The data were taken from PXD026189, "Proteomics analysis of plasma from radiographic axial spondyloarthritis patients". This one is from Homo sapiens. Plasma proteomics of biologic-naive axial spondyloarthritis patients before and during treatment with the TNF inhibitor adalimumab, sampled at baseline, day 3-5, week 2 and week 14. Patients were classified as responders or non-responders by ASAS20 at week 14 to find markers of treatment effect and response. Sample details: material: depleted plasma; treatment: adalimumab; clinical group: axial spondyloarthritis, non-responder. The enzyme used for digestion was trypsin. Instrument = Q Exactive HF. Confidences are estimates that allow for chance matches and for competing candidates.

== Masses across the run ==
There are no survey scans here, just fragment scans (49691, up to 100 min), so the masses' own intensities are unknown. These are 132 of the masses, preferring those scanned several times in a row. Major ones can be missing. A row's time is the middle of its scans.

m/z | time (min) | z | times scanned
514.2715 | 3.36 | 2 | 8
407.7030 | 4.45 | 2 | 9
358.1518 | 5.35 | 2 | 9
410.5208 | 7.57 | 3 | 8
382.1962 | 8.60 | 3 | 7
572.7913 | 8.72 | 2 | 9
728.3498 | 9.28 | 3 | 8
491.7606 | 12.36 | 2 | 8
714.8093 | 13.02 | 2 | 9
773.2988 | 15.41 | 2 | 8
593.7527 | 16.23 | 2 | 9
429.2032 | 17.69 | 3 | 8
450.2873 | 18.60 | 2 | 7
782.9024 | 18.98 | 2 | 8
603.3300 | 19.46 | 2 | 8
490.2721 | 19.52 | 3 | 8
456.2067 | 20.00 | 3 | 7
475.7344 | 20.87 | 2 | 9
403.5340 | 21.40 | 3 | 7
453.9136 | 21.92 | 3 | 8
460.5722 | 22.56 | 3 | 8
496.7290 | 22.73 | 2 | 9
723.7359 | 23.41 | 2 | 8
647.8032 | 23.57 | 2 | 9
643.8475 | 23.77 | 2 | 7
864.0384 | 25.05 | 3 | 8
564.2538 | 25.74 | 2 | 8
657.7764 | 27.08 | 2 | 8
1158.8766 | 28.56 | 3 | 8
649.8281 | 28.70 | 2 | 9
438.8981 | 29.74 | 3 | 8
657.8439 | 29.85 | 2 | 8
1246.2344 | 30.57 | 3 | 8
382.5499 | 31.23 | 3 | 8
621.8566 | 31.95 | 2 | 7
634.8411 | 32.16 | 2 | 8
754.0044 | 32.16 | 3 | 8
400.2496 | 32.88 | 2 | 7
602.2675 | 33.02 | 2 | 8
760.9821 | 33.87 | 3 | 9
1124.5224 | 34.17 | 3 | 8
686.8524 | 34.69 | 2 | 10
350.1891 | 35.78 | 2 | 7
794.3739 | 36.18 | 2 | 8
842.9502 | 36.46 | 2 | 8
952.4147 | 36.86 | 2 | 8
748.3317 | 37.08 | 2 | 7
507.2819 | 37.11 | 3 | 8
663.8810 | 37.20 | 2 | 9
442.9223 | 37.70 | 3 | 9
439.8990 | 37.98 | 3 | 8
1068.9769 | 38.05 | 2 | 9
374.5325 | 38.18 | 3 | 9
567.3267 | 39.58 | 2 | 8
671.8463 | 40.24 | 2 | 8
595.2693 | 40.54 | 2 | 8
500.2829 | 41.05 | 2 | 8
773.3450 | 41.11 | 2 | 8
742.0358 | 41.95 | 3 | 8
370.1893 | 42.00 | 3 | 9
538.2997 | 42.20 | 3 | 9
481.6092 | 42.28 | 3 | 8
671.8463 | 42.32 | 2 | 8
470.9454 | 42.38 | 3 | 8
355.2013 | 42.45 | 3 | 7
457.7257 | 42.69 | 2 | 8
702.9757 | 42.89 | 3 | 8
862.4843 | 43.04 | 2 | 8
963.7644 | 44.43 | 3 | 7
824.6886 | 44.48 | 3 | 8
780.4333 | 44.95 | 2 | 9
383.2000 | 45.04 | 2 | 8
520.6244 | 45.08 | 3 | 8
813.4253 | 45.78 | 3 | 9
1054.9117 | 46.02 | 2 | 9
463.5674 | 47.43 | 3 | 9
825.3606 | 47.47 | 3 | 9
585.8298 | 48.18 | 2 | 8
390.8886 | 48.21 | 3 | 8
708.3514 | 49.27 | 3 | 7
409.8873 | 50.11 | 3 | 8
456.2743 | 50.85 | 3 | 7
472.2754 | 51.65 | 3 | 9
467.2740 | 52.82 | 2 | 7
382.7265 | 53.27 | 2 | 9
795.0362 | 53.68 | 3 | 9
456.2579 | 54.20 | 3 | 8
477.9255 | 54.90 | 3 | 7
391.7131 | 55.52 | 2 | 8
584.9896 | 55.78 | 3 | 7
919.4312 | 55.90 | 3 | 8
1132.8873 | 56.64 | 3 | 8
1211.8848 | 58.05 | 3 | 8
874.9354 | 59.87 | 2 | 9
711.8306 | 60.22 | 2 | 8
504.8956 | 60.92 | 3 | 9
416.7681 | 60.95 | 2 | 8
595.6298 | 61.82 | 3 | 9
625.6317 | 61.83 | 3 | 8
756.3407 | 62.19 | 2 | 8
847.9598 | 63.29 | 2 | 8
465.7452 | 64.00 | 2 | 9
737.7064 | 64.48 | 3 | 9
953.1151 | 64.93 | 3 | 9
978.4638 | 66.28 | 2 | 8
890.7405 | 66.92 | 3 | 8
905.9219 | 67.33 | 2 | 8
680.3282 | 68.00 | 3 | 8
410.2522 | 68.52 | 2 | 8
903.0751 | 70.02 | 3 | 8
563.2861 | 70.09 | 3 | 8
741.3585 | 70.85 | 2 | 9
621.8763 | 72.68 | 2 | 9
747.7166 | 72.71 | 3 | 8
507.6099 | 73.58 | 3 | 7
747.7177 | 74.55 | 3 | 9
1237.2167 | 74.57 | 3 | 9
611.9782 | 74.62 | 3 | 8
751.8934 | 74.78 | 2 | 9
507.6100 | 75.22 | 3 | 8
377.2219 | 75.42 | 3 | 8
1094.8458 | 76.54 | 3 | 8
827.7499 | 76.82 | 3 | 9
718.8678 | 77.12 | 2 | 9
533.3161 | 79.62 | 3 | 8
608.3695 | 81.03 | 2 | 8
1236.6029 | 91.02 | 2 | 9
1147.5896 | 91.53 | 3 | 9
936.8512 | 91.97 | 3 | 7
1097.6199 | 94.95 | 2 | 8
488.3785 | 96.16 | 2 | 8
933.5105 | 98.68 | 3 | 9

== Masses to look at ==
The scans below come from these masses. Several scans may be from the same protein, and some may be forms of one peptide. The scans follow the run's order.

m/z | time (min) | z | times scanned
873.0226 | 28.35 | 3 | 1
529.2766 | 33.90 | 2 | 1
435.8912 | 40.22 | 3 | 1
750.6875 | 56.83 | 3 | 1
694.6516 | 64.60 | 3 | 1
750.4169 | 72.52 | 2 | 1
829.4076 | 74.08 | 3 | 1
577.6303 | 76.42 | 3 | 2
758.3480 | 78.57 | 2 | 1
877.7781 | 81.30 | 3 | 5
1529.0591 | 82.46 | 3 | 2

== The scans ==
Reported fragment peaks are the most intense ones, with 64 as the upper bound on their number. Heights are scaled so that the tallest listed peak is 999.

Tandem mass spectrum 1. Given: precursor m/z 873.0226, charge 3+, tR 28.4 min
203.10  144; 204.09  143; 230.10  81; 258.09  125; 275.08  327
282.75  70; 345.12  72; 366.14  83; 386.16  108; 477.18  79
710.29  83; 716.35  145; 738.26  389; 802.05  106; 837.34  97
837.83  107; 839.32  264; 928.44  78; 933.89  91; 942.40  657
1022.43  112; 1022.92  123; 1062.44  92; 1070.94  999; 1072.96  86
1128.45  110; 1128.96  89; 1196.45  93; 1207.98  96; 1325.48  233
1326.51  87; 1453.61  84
Leading candidate: TTC[Carbamidomethyl]NPC[Carbamidomethyl]PLGYKEENNTGEC[Carbamidomethyl]C[Carbamidomethyl]GR
Certainty: good, 90%
Competing matches: none
Matched peaks:
203.10  144 b2; 204.09  143 ?; 230.10  81 int(PC[Carbamidomethyl]-CO); 258.09  125 int(PC[Carbamidomethyl]); 275.08  327 int(C[Carbamidomethyl]N)
282.75  70 ?; 345.12  72 b3-H2O; 366.14  83 ?; 386.16  108 ?; 477.18  79 b4
710.29  83 ?; 716.35  145 ?; 738.26  389 y6; 802.05  106 ?; 837.34  97 y14 2+
837.83  107 ?; 839.32  264 y7; 928.44  78 ?; 933.89  91 y16-NH3 2+; 942.40  657 y16 2+
1022.43  112 ?; 1022.92  123 ?; 1062.44  92 y18-NH3 2+; 1070.94  999 y18 2+; 1072.96  86 ?
1128.45  110 ?; 1128.96  89 ?; 1196.45  93 y10; 1207.98  96 y20 2+; 1325.48  233 y11
1326.51  87 ?; 1453.61  84 ?

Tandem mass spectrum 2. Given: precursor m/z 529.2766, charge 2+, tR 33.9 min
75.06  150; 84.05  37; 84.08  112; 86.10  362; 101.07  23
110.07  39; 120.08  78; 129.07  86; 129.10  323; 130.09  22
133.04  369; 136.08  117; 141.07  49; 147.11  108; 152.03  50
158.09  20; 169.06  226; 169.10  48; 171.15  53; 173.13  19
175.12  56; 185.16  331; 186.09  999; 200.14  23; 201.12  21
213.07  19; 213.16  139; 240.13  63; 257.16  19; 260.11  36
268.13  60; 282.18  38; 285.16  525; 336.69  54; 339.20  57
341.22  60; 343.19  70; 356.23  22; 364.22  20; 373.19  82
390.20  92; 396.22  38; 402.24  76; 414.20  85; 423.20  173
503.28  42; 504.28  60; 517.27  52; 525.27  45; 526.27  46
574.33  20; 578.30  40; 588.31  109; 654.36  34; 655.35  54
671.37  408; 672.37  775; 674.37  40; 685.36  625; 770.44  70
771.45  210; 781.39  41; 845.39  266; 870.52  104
Leading candidate: LVC[Carbamidomethyl]PADNLR
Certainty: firm, 99%
Competing matches: none
Matched peaks:
75.06  150 ?; 84.05  37 ?; 84.08  112 ?; 86.10  362 imm(L/I); 101.07  23 ?
110.07  39 ?; 120.08  78 ?; 129.07  86 ?; 129.10  323 ?; 130.09  22 ?
133.04  369 imm(C(cam)); 136.08  117 ?; 141.07  49 ?; 147.11  108 ?; 152.03  50 ?
158.09  20 y1-NH3; 169.06  226 ?; 169.10  48 ?; 171.15  53 ?; 173.13  19 ?
175.12  56 y1; 185.16  331 a2; 186.09  999 ?; 200.14  23 ?; 201.12  21 ?
213.07  19 ?; 213.16  139 b2; 240.13  63 ?; 257.16  19 ?; 260.11  36 ?
268.13  60 ?; 282.18  38 ?; 285.16  525 ?; 336.69  54 ?; 339.20  57 ?
341.22  60 ?; 343.19  70 y6 2+; 356.23  22 ?; 364.22  20 ?; 373.19  82 b3
390.20  92 ?; 396.22  38 ?; 402.24  76 y3; 414.20  85 y7-H2O 2+; 423.20  173 y7 2+
503.28  42 ?; 504.28  60 ?; 517.27  52 y4; 525.27  45 ?; 526.27  46 ?
574.33  20 ?; 578.30  40 ?; 588.31  109 y5; 654.36  34 ?; 655.35  54 ?
671.37  408 ?; 672.37  775 ?; 674.37  40 ?; 685.36  625 y6; 770.44  70 ?
771.45  210 ?; 781.39  41 ?; 845.39  266 y7; 870.52  104 ?
Another precursor seems to contribute: GQVVPALNEK/2 at m/z 527.80, with 147.11 (y1); 186.09 (b2); 285.16 (b3); 390.20 (y3); 503.28 (y4); 671.37 (y6); 770.44 (y7)

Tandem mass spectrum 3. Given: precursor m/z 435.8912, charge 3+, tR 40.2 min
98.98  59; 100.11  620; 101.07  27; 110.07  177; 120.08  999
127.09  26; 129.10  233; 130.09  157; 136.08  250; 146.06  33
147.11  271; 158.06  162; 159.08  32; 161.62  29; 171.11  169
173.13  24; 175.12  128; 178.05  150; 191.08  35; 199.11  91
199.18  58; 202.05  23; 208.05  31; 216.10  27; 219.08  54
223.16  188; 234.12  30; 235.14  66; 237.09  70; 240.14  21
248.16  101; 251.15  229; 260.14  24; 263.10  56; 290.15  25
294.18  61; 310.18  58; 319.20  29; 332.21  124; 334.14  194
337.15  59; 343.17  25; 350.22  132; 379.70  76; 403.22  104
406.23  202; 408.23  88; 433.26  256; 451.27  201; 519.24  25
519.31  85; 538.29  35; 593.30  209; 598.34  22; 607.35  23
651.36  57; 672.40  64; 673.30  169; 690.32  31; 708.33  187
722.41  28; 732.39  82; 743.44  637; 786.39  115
Leading candidate: HIVTFDGQNFK
Certainty: firm, 99%
Competing matches: none
Matched peaks:
98.98  59 ?; 100.11  620 ?; 101.07  27 imm(Q); 110.07  177 imm(H); 120.08  999 imm(F)
127.09  26 ?; 129.10  233 y1-H2O; 130.09  157 y1-NH3; 136.08  250 ?; 146.06  33 ?
147.11  271 y1; 158.06  162 ?; 159.08  32 ?; 161.62  29 ?; 171.11  169 ?
173.13  24 ?; 175.12  128 ?; 178.05  150 ?; 191.08  35 ?; 199.11  91 ?
199.18  58 ?; 202.05  23 ?; 208.05  31 ?; 216.10  27 ?; 219.08  54 ?
223.16  188 a2; 234.12  30 ?; 235.14  66 ?; 237.09  70 ?; 240.14  21 ?
248.16  101 ?; 251.15  229 b2; 260.14  24 ?; 263.10  56 int(FD); 290.15  25 ?
294.18  61 y2; 310.18  58 ?; 319.20  29 ?; 332.21  124 b3-H2O; 334.14  194 ?
337.15  59 ?; 343.17  25 ?; 350.22  132 b3; 379.70  76 ?; 403.22  104 ?
406.23  202 ?; 408.23  88 y3; 433.26  256 b4-H2O; 451.27  201 b4; 519.24  25 ?
519.31  85 ?; 538.29  35 ?; 593.30  209 y5; 598.34  22 ?; 607.35  23 ?
651.36  57 ?; 672.40  64 ?; 673.30  169 ?; 690.32  31 y6-H2O; 708.33  187 y6
722.41  28 ?; 732.39  82 ?; 743.44  637 ?; 786.39  115 ?
Another precursor seems to contribute: TWRNDLISATK/3 at m/z 435.57, with 248.16 (y2); 319.20 (y3); 406.23 (y4); 519.31 (y5); 786.39 (b6)

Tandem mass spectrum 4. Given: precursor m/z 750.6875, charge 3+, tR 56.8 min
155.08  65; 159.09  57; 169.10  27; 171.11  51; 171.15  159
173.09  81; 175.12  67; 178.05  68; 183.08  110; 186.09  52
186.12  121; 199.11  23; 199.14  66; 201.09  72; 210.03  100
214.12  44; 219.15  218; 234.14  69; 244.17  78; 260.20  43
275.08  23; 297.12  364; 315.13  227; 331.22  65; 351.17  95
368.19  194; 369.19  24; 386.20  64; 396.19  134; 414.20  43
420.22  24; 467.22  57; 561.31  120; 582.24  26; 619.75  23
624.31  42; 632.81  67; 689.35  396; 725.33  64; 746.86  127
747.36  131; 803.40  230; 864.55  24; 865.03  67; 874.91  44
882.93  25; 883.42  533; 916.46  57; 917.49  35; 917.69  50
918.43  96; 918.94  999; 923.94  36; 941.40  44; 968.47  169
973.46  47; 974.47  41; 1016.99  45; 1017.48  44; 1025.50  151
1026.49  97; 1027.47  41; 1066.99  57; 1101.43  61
Leading candidate: EANVAC[Carbamidomethyl]LDLGFQQGADTQ[Deamidated]RR
Certainty: good, 95%
Competing matches: none
Matched peaks:
155.08  65 ?; 159.09  57 ?; 169.10  27 ?; 171.11  51 int(VA); 171.15  159 ?
173.09  81 a2; 175.12  67 y1; 178.05  68 ?; 183.08  110 b2-H2O; 186.09  52 int(AN)
186.12  121 int(NV-CO); 199.11  23 ?; 199.14  66 ?; 201.09  72 b2; 210.03  100 ?
214.12  44 int(NV); 219.15  218 ?; 234.14  69 ?; 244.17  78 ?; 260.20  43 ?
275.08  23 ?; 297.12  364 b3-H2O; 315.13  227 b3; 331.22  65 y2; 351.17  95 ?
368.19  194 ?; 369.19  24 ?; 386.20  64 a4; 396.19  134 b4-H2O; 414.20  43 b4
420.22  24 ?; 467.22  57 b5-H2O; 561.31  120 y4; 582.24  26 ?; 619.75  23 ?
624.31  42 ?; 632.81  67 y11 2+; 689.35  396 y12 2+; 725.33  64 ?; 746.86  127 y13 2+
747.36  131 y13 2+ isotope; 803.40  230 y14 2+; 864.55  24 ?; 865.03  67 ?; 874.91  44 y15-NH3 2+
882.93  25 ?; 883.42  533 y15 2+; 916.46  57 ?; 917.49  35 ?; 917.69  50 ?
918.43  96 ?; 918.94  999 y16 2+; 923.94  36 ?; 941.40  44 ?; 968.47  169 y17 2+
973.46  47 ?; 974.47  41 ?; 1016.99  45 y18-NH3 2+; 1017.48  44 ?; 1025.50  151 y18 2+
1026.49  97 ?; 1027.47  41 ?; 1066.99  57 ?; 1101.43  61 ?

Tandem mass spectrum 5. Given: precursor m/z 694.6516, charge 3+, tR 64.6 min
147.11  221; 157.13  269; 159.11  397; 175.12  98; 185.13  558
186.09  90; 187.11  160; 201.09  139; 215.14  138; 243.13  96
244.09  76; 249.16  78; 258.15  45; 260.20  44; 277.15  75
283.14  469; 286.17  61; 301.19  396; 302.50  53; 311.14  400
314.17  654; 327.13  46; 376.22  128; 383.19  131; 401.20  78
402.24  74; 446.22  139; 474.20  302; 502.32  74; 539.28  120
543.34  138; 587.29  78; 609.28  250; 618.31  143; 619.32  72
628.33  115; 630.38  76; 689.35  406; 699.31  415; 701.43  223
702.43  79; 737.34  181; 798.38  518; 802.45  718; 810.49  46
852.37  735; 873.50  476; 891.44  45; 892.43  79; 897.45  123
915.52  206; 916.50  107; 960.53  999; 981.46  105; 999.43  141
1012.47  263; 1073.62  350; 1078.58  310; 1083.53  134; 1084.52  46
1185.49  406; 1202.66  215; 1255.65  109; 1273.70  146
Leading candidate: RTMGYQDFADVVC[Carbamidomethyl]YTQK
Certainty: firm, 99%
Competing matches: none
Matched peaks:
147.11  221 y1; 157.13  269 ?; 159.11  397 ?; 175.12  98 ?; 185.13  558 ?
186.09  90 ?; 187.11  160 ?; 201.09  139 ?; 215.14  138 ?; 243.13  96 ?
244.09  76 ?; 249.16  78 ?; 258.15  45 y2-NH3; 260.20  44 ?; 277.15  75 ?
283.14  469 ?; 286.17  61 ?; 301.19  396 ?; 302.50  53 ?; 311.14  400 ?
314.17  654 ?; 327.13  46 ?; 376.22  128 y3; 383.19  131 ?; 401.20  78 ?
402.24  74 ?; 446.22  139 b4; 474.20  302 int(DVVC[Carbamidomethyl]); 502.32  74 ?; 539.28  120 y4
543.34  138 ?; 587.29  78 ?; 609.28  250 b5; 618.31  143 ?; 619.32  72 ?
628.33  115 ?; 630.38  76 ?; 689.35  406 ?; 699.31  415 y5; 701.43  223 ?
702.43  79 ?; 737.34  181 b6; 798.38  518 y6; 802.45  718 ?; 810.49  46 ?
852.37  735 b7; 873.50  476 ?; 891.44  45 ?; 892.43  79 ?; 897.45  123 y7
915.52  206 ?; 916.50  107 ?; 960.53  999 ?; 981.46  105 ?; 999.43  141 b8
1012.47  263 y8; 1073.62  350 ?; 1078.58  310 ?; 1083.53  134 y9; 1084.52  46 ?
1185.49  406 b10; 1202.66  215 ?; 1255.65  109 ?; 1273.70  146 ?
Another precursor seems to contribute: IAELSATAQEIIK/2 at m/z 693.90, with 185.13 (b2); 260.20 (y2); 314.17 (b3); 502.32 (y4); 630.38 (y5); 873.50 (y8); 960.53 (y9); 1073.62 (y10); 1202.66 (y11); 1273.70 (y12)

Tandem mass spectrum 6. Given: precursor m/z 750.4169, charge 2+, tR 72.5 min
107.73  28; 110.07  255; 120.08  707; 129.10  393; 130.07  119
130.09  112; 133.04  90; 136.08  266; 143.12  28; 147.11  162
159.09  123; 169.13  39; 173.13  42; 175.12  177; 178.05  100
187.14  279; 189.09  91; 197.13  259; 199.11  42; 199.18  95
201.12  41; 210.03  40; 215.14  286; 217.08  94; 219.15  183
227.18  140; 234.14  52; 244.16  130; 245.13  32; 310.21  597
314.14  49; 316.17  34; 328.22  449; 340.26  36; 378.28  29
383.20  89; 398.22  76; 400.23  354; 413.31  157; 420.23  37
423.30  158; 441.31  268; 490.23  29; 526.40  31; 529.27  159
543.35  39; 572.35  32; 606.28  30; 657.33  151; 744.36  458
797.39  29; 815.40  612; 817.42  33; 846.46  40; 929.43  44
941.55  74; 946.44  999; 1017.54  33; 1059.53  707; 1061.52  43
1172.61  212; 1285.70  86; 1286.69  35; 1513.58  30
Leading candidate: ITLLLMASQEPQR
Certainty: firm, 99%
Competing matches: none
Matched peaks:
107.73  28 ?; 110.07  255 ?; 120.08  707 ?; 129.10  393 ?; 130.07  119 ?
130.09  112 ?; 133.04  90 ?; 136.08  266 ?; 143.12  28 ?; 147.11  162 ?
159.09  123 ?; 169.13  39 ?; 173.13  42 ?; 175.12  177 y1; 178.05  100 ?
187.14  279 a2; 189.09  91 ?; 197.13  259 b2-H2O; 199.11  42 ?; 199.18  95 int(LL-CO)
201.12  41 ?; 210.03  40 ?; 215.14  286 b2; 217.08  94 ?; 219.15  183 ?
227.18  140 int(LL); 234.14  52 ?; 244.16  130 ?; 245.13  32 int(LM); 310.21  597 b3-H2O
314.14  49 ?; 316.17  34 int(LMA); 328.22  449 b3; 340.26  36 int(LLL); 378.28  29 ?
383.20  89 y3-NH3; 398.22  76 ?; 400.23  354 y3; 413.31  157 a4; 420.23  37 ?
423.30  158 b4-H2O; 441.31  268 b4; 490.23  29 ?; 526.40  31 ?; 529.27  159 y4
543.35  39 ?; 572.35  32 ?; 606.28  30 ?; 657.33  151 y5; 744.36  458 y6
797.39  29 y7-H2O; 815.40  612 y7; 817.42  33 ?; 846.46  40 ?; 929.43  44 ?
941.55  74 ?; 946.44  999 y8; 1017.54  33 ?; 1059.53  707 y9; 1061.52  43 ?
1172.61  212 y10; 1285.70  86 y11; 1286.69  35 ?; 1513.58  30 ?

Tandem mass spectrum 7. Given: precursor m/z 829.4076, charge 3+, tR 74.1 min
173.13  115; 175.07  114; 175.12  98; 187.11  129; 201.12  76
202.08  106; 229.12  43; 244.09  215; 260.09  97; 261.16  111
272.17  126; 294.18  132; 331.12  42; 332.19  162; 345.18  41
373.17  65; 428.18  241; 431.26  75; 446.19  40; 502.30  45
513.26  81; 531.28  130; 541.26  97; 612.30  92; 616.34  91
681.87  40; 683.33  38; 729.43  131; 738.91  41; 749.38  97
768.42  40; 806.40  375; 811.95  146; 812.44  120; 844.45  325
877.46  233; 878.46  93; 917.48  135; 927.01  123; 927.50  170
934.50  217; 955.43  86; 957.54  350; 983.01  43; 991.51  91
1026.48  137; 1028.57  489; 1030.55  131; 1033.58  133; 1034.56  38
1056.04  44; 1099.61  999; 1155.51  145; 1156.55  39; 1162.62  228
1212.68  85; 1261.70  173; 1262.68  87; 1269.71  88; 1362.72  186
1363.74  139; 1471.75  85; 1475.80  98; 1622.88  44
Leading candidate: SSSNEEVMFLTVQ[Deamidated]VKGPTQEFK
Certainty: firm, 98%
Competing matches: none
Matched peaks:
173.13  115 ?; 175.07  114 b2; 175.12  98 ?; 187.11  129 ?; 201.12  76 ?
202.08  106 ?; 229.12  43 ?; 244.09  215 b3-H2O; 260.09  97 ?; 261.16  111 ?
272.17  126 ?; 294.18  132 y2; 331.12  42 int(SNE); 332.19  162 ?; 345.18  41 ?
373.17  65 ?; 428.18  241 ?; 431.26  75 ?; 446.19  40 ?; 502.30  45 ?
513.26  81 ?; 531.28  130 ?; 541.26  97 ?; 612.30  92 ?; 616.34  91 ?
681.87  40 y12 2+; 683.33  38 ?; 729.43  131 ?; 738.91  41 ?; 749.38  97 y6
768.42  40 ?; 806.40  375 y7; 811.95  146 y14 2+; 812.44  120 ?; 844.45  325 ?
877.46  233 y15 2+; 878.46  93 ?; 917.48  135 y8-NH3; 927.01  123 y16 2+; 927.50  170 y16 2+ isotope
934.50  217 y8; 955.43  86 ?; 957.54  350 ?; 983.01  43 y17-NH3 2+; 991.51  91 y17 2+
1026.48  137 ?; 1028.57  489 ?; 1030.55  131 ?; 1033.58  133 y9; 1034.56  38 ?
1056.04  44 y18 2+; 1099.61  999 ?; 1155.51  145 ?; 1156.55  39 ?; 1162.62  228 y10
1212.68  85 ?; 1261.70  173 y11; 1262.68  87 ?; 1269.71  88 ?; 1362.72  186 y12
1363.74  139 ?; 1471.75  85 ?; 1475.80  98 y13; 1622.88  44 y14

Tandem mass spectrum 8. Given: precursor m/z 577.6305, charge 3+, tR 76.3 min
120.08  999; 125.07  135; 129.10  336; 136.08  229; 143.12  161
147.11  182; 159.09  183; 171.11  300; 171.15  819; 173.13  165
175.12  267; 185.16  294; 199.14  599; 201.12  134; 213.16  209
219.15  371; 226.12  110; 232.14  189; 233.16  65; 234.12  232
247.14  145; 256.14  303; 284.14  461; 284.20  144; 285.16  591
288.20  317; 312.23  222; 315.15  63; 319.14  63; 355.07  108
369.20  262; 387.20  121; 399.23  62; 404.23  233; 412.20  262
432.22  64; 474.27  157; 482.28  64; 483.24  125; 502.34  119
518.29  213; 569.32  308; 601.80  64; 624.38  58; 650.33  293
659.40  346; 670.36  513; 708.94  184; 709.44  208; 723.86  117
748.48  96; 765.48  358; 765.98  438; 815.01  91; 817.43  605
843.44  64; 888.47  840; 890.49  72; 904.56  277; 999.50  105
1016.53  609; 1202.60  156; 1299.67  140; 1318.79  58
Leading candidate: LGNFPWQAFTSIHGR
Certainty: firm, 99%
Competing matches: none
Matched peaks:
120.08  999 imm(F); 125.07  135 ?; 129.10  336 ?; 136.08  229 ?; 143.12  161 a2
147.11  182 ?; 159.09  183 imm(W); 171.11  300 b2; 171.15  819 ?; 173.13  165 int(SI-CO)
175.12  267 y1; 185.16  294 ?; 199.14  599 ?; 201.12  134 int(SI); 213.16  209 ?
219.15  371 ?; 226.12  110 ?; 232.14  189 y2; 233.16  65 ?; 234.12  232 ?
247.14  145 ?; 256.14  303 int(PW-CO); 284.14  461 int(PW); 284.20  144 ?; 285.16  591 b3
288.20  317 ?; 312.23  222 ?; 315.15  63 int(WQ); 319.14  63 int(GNF); 355.07  108 ?
369.20  262 y3; 387.20  121 ?; 399.23  62 ?; 404.23  233 a4; 412.20  262 int(PWQ)
432.22  64 b4; 474.27  157 ?; 482.28  64 y4; 483.24  125 int(PWQA); 502.34  119 ?
518.29  213 ?; 569.32  308 y5; 601.80  64 y10 2+; 624.38  58 ?; 650.33  293 y11 2+
659.40  346 ?; 670.36  513 y6; 708.94  184 ?; 709.44  208 ?; 723.86  117 y12 2+
748.48  96 ?; 765.48  358 ?; 765.98  438 ?; 815.01  91 ?; 817.43  605 y7
843.44  64 ?; 888.47  840 y8; 890.49  72 ?; 904.56  277 ?; 999.50  105 y9-NH3
1016.53  609 y9; 1202.60  156 y10; 1299.67  140 y11; 1318.79  58 ?

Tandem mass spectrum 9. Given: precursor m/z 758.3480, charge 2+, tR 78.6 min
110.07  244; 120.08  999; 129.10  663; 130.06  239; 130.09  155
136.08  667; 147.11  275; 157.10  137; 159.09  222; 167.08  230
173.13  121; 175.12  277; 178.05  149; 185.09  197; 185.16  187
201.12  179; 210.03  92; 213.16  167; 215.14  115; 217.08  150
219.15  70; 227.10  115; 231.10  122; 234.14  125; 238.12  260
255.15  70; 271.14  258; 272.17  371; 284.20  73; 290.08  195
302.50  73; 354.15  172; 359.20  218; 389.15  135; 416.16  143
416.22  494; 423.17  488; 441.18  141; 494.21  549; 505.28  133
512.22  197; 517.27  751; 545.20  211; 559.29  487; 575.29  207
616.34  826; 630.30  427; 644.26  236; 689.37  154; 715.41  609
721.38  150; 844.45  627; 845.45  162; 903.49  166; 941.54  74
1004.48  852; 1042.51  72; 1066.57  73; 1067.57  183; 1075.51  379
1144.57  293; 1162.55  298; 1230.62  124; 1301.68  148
Leading candidate: C[Pyro-carbamidomethyl]LPSAC[Carbamidomethyl]EVVTGSPR
Certainty: fair, 75%
Competing matches: something else - speculative, 25%
Matched peaks:
110.07  244 ?; 120.08  999 ?; 129.10  663 ?; 130.06  239 ?; 130.09  155 ?
136.08  667 ?; 147.11  275 ?; 157.10  137 int(PS-CO); 159.09  222 ?; 167.08  230 int(PS-H2O)
173.13  121 int(VT-CO); 175.12  277 y1; 178.05  149 ?; 185.09  197 int(PS); 185.16  187 ?
201.12  179 int(VT); 210.03  92 ?; 213.16  167 ?; 215.14  115 ?; 217.08  150 ?
219.15  70 ?; 227.10  115 ?; 231.10  122 ?; 234.14  125 ?; 238.12  260 ?
255.15  70 y2-NH3; 271.14  258 ?; 272.17  371 y2; 284.20  73 ?; 290.08  195 int(C[Carbamidomethyl]E)
302.50  73 ?; 354.15  172 b3; 359.20  218 y3; 389.15  135 int(C[Carbamidomethyl]EV); 416.16  143 int(PSAC[Carbamidomethyl])
416.22  494 y4; 423.17  488 b4-H2O; 441.18  141 b4; 494.21  549 b5-H2O; 505.28  133 ?
512.22  197 b5; 517.27  751 y5; 545.20  211 ?; 559.29  487 ?; 575.29  207 ?
616.34  826 y6; 630.30  427 y12 2+; 644.26  236 ?; 689.37  154 ?; 715.41  609 y7
721.38  150 ?; 844.45  627 y8; 845.45  162 ?; 903.49  166 ?; 941.54  74 ?
1004.48  852 y9; 1042.51  72 ?; 1066.57  73 ?; 1067.57  183 ?; 1075.51  379 y10
1144.57  293 ?; 1162.55  298 y11; 1230.62  124 ?; 1301.68  148 ?

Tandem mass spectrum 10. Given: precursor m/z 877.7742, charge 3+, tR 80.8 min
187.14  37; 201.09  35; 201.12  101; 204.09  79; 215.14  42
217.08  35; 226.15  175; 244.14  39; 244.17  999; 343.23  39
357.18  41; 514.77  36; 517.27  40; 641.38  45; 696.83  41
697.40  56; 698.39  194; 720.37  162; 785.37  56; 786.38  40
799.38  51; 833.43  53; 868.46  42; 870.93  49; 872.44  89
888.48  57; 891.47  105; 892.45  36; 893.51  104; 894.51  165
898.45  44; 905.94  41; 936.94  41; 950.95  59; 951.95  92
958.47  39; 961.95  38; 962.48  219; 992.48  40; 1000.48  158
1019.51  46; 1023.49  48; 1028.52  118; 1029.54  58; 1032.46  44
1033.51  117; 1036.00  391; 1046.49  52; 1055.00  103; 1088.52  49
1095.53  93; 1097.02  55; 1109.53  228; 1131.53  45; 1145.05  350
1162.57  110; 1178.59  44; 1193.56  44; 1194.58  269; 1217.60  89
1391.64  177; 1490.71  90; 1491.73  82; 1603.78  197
Leading candidate: RSLFTDLEAENDVLHC[Carbamidomethyl]VAFAVPK
Certainty: firm, 99%
Competing matches: none
Matched peaks:
187.14  37 ?; 201.09  35 int(EA); 201.12  101 int(SL); 204.09  79 ?; 215.14  42 ?
217.08  35 int(TD); 226.15  175 y2-H2O; 244.14  39 b2; 244.17  999 y2; 343.23  39 y3
357.18  41 ?; 514.77  36 y9 2+; 517.27  40 b9 2+; 641.38  45 ?; 696.83  41 ?
697.40  56 ?; 698.39  194 ?; 720.37  162 b6; 785.37  56 ?; 786.38  40 ?
799.38  51 ?; 833.43  53 ?; 868.46  42 ?; 870.93  49 b15 2+; 872.44  89 ?
888.48  57 ?; 891.47  105 y8; 892.45  36 ?; 893.51  104 ?; 894.51  165 ?
898.45  44 ?; 905.94  41 ?; 936.94  41 ?; 950.95  59 b16 2+; 951.95  92 ?
958.47  39 ?; 961.95  38 ?; 962.48  219 ?; 992.48  40 ?; 1000.48  158 b17 2+
1019.51  46 ?; 1023.49  48 ?; 1028.52  118 y9; 1029.54  58 ?; 1032.46  44 ?
1033.51  117 ?; 1036.00  391 b18 2+; 1046.49  52 ?; 1055.00  103 ?; 1088.52  49 ?
1095.53  93 ?; 1097.02  55 ?; 1109.53  228 b19 2+; 1131.53  45 ?; 1145.05  350 b20 2+
1162.57  110 b10; 1178.59  44 ?; 1193.56  44 ?; 1194.58  269 b21 2+; 1217.60  89 ?
1391.64  177 b12; 1490.71  90 b13; 1491.73  82 ?; 1603.78  197 b14

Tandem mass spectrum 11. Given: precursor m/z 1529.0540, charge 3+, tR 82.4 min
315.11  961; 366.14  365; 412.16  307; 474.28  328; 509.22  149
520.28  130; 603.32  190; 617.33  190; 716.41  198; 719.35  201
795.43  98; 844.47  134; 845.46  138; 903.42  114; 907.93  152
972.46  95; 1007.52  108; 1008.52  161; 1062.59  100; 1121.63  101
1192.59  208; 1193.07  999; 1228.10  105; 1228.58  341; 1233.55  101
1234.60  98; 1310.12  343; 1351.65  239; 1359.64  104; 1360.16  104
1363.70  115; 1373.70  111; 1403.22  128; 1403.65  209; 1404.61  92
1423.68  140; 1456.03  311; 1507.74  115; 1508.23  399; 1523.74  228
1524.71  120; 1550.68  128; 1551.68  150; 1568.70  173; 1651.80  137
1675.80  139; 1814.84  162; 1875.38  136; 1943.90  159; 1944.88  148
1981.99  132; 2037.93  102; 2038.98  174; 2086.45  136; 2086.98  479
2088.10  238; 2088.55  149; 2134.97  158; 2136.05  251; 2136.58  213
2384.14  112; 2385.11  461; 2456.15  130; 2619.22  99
Leading candidate: no peptide assigned

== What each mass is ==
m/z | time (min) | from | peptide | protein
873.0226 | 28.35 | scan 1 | TTC[Carbamidomethyl]NPC[Carbamidomethyl]PLGYKEENNTGEC[Carbamidomethyl]C[Carbamidomethyl]GR | VWF
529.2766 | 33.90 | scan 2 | LVC[Carbamidomethyl]PADNLR | VWF
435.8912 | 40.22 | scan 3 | HIVTFDGQNFK | VWF
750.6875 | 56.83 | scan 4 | EANVAC[Carbamidomethyl]LDLGFQQGADTQ[Deamidated]RR | CFI
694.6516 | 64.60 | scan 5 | RTMGYQDFADVVC[Carbamidomethyl]YTQK | CFI
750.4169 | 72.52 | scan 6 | ITLLLMASQEPQR | VWF
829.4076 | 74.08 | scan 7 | SSSNEEVMFLTVQ[Deamidated]VKGPTQEFK | A2M
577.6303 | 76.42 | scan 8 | LGNFPWQAFTSIHGR | C1RL
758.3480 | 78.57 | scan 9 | C[Pyro-carbamidomethyl]LPSAC[Carbamidomethyl]EVVTGSPR (uncertain) | VWF, if the peptide is right
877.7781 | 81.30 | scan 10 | RSLFTDLEAENDVLHC[Carbamidomethyl]VAFAVPK | A2M
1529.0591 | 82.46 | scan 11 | unassigned | -

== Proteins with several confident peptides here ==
- Scans 1, 2, 3 and 6: 4 peptides of von Willebrand factor (VWF, P04275). These scans cover residues 774-782, 1380-1392, 1957-1967 and 2622-2643 of its 2813 residues. Scan 9 may belong here too.
- Scans 4 and 5: 2 peptides of Complement factor I (CFI, P05156). These scans cover residues 149-168 and 202-218 of its 583 residues.
- Scans 7 and 10: 2 peptides of Alpha-2-macroglobulin (A2M, P01023). These scans cover residues 71-115 of its 1474 residues.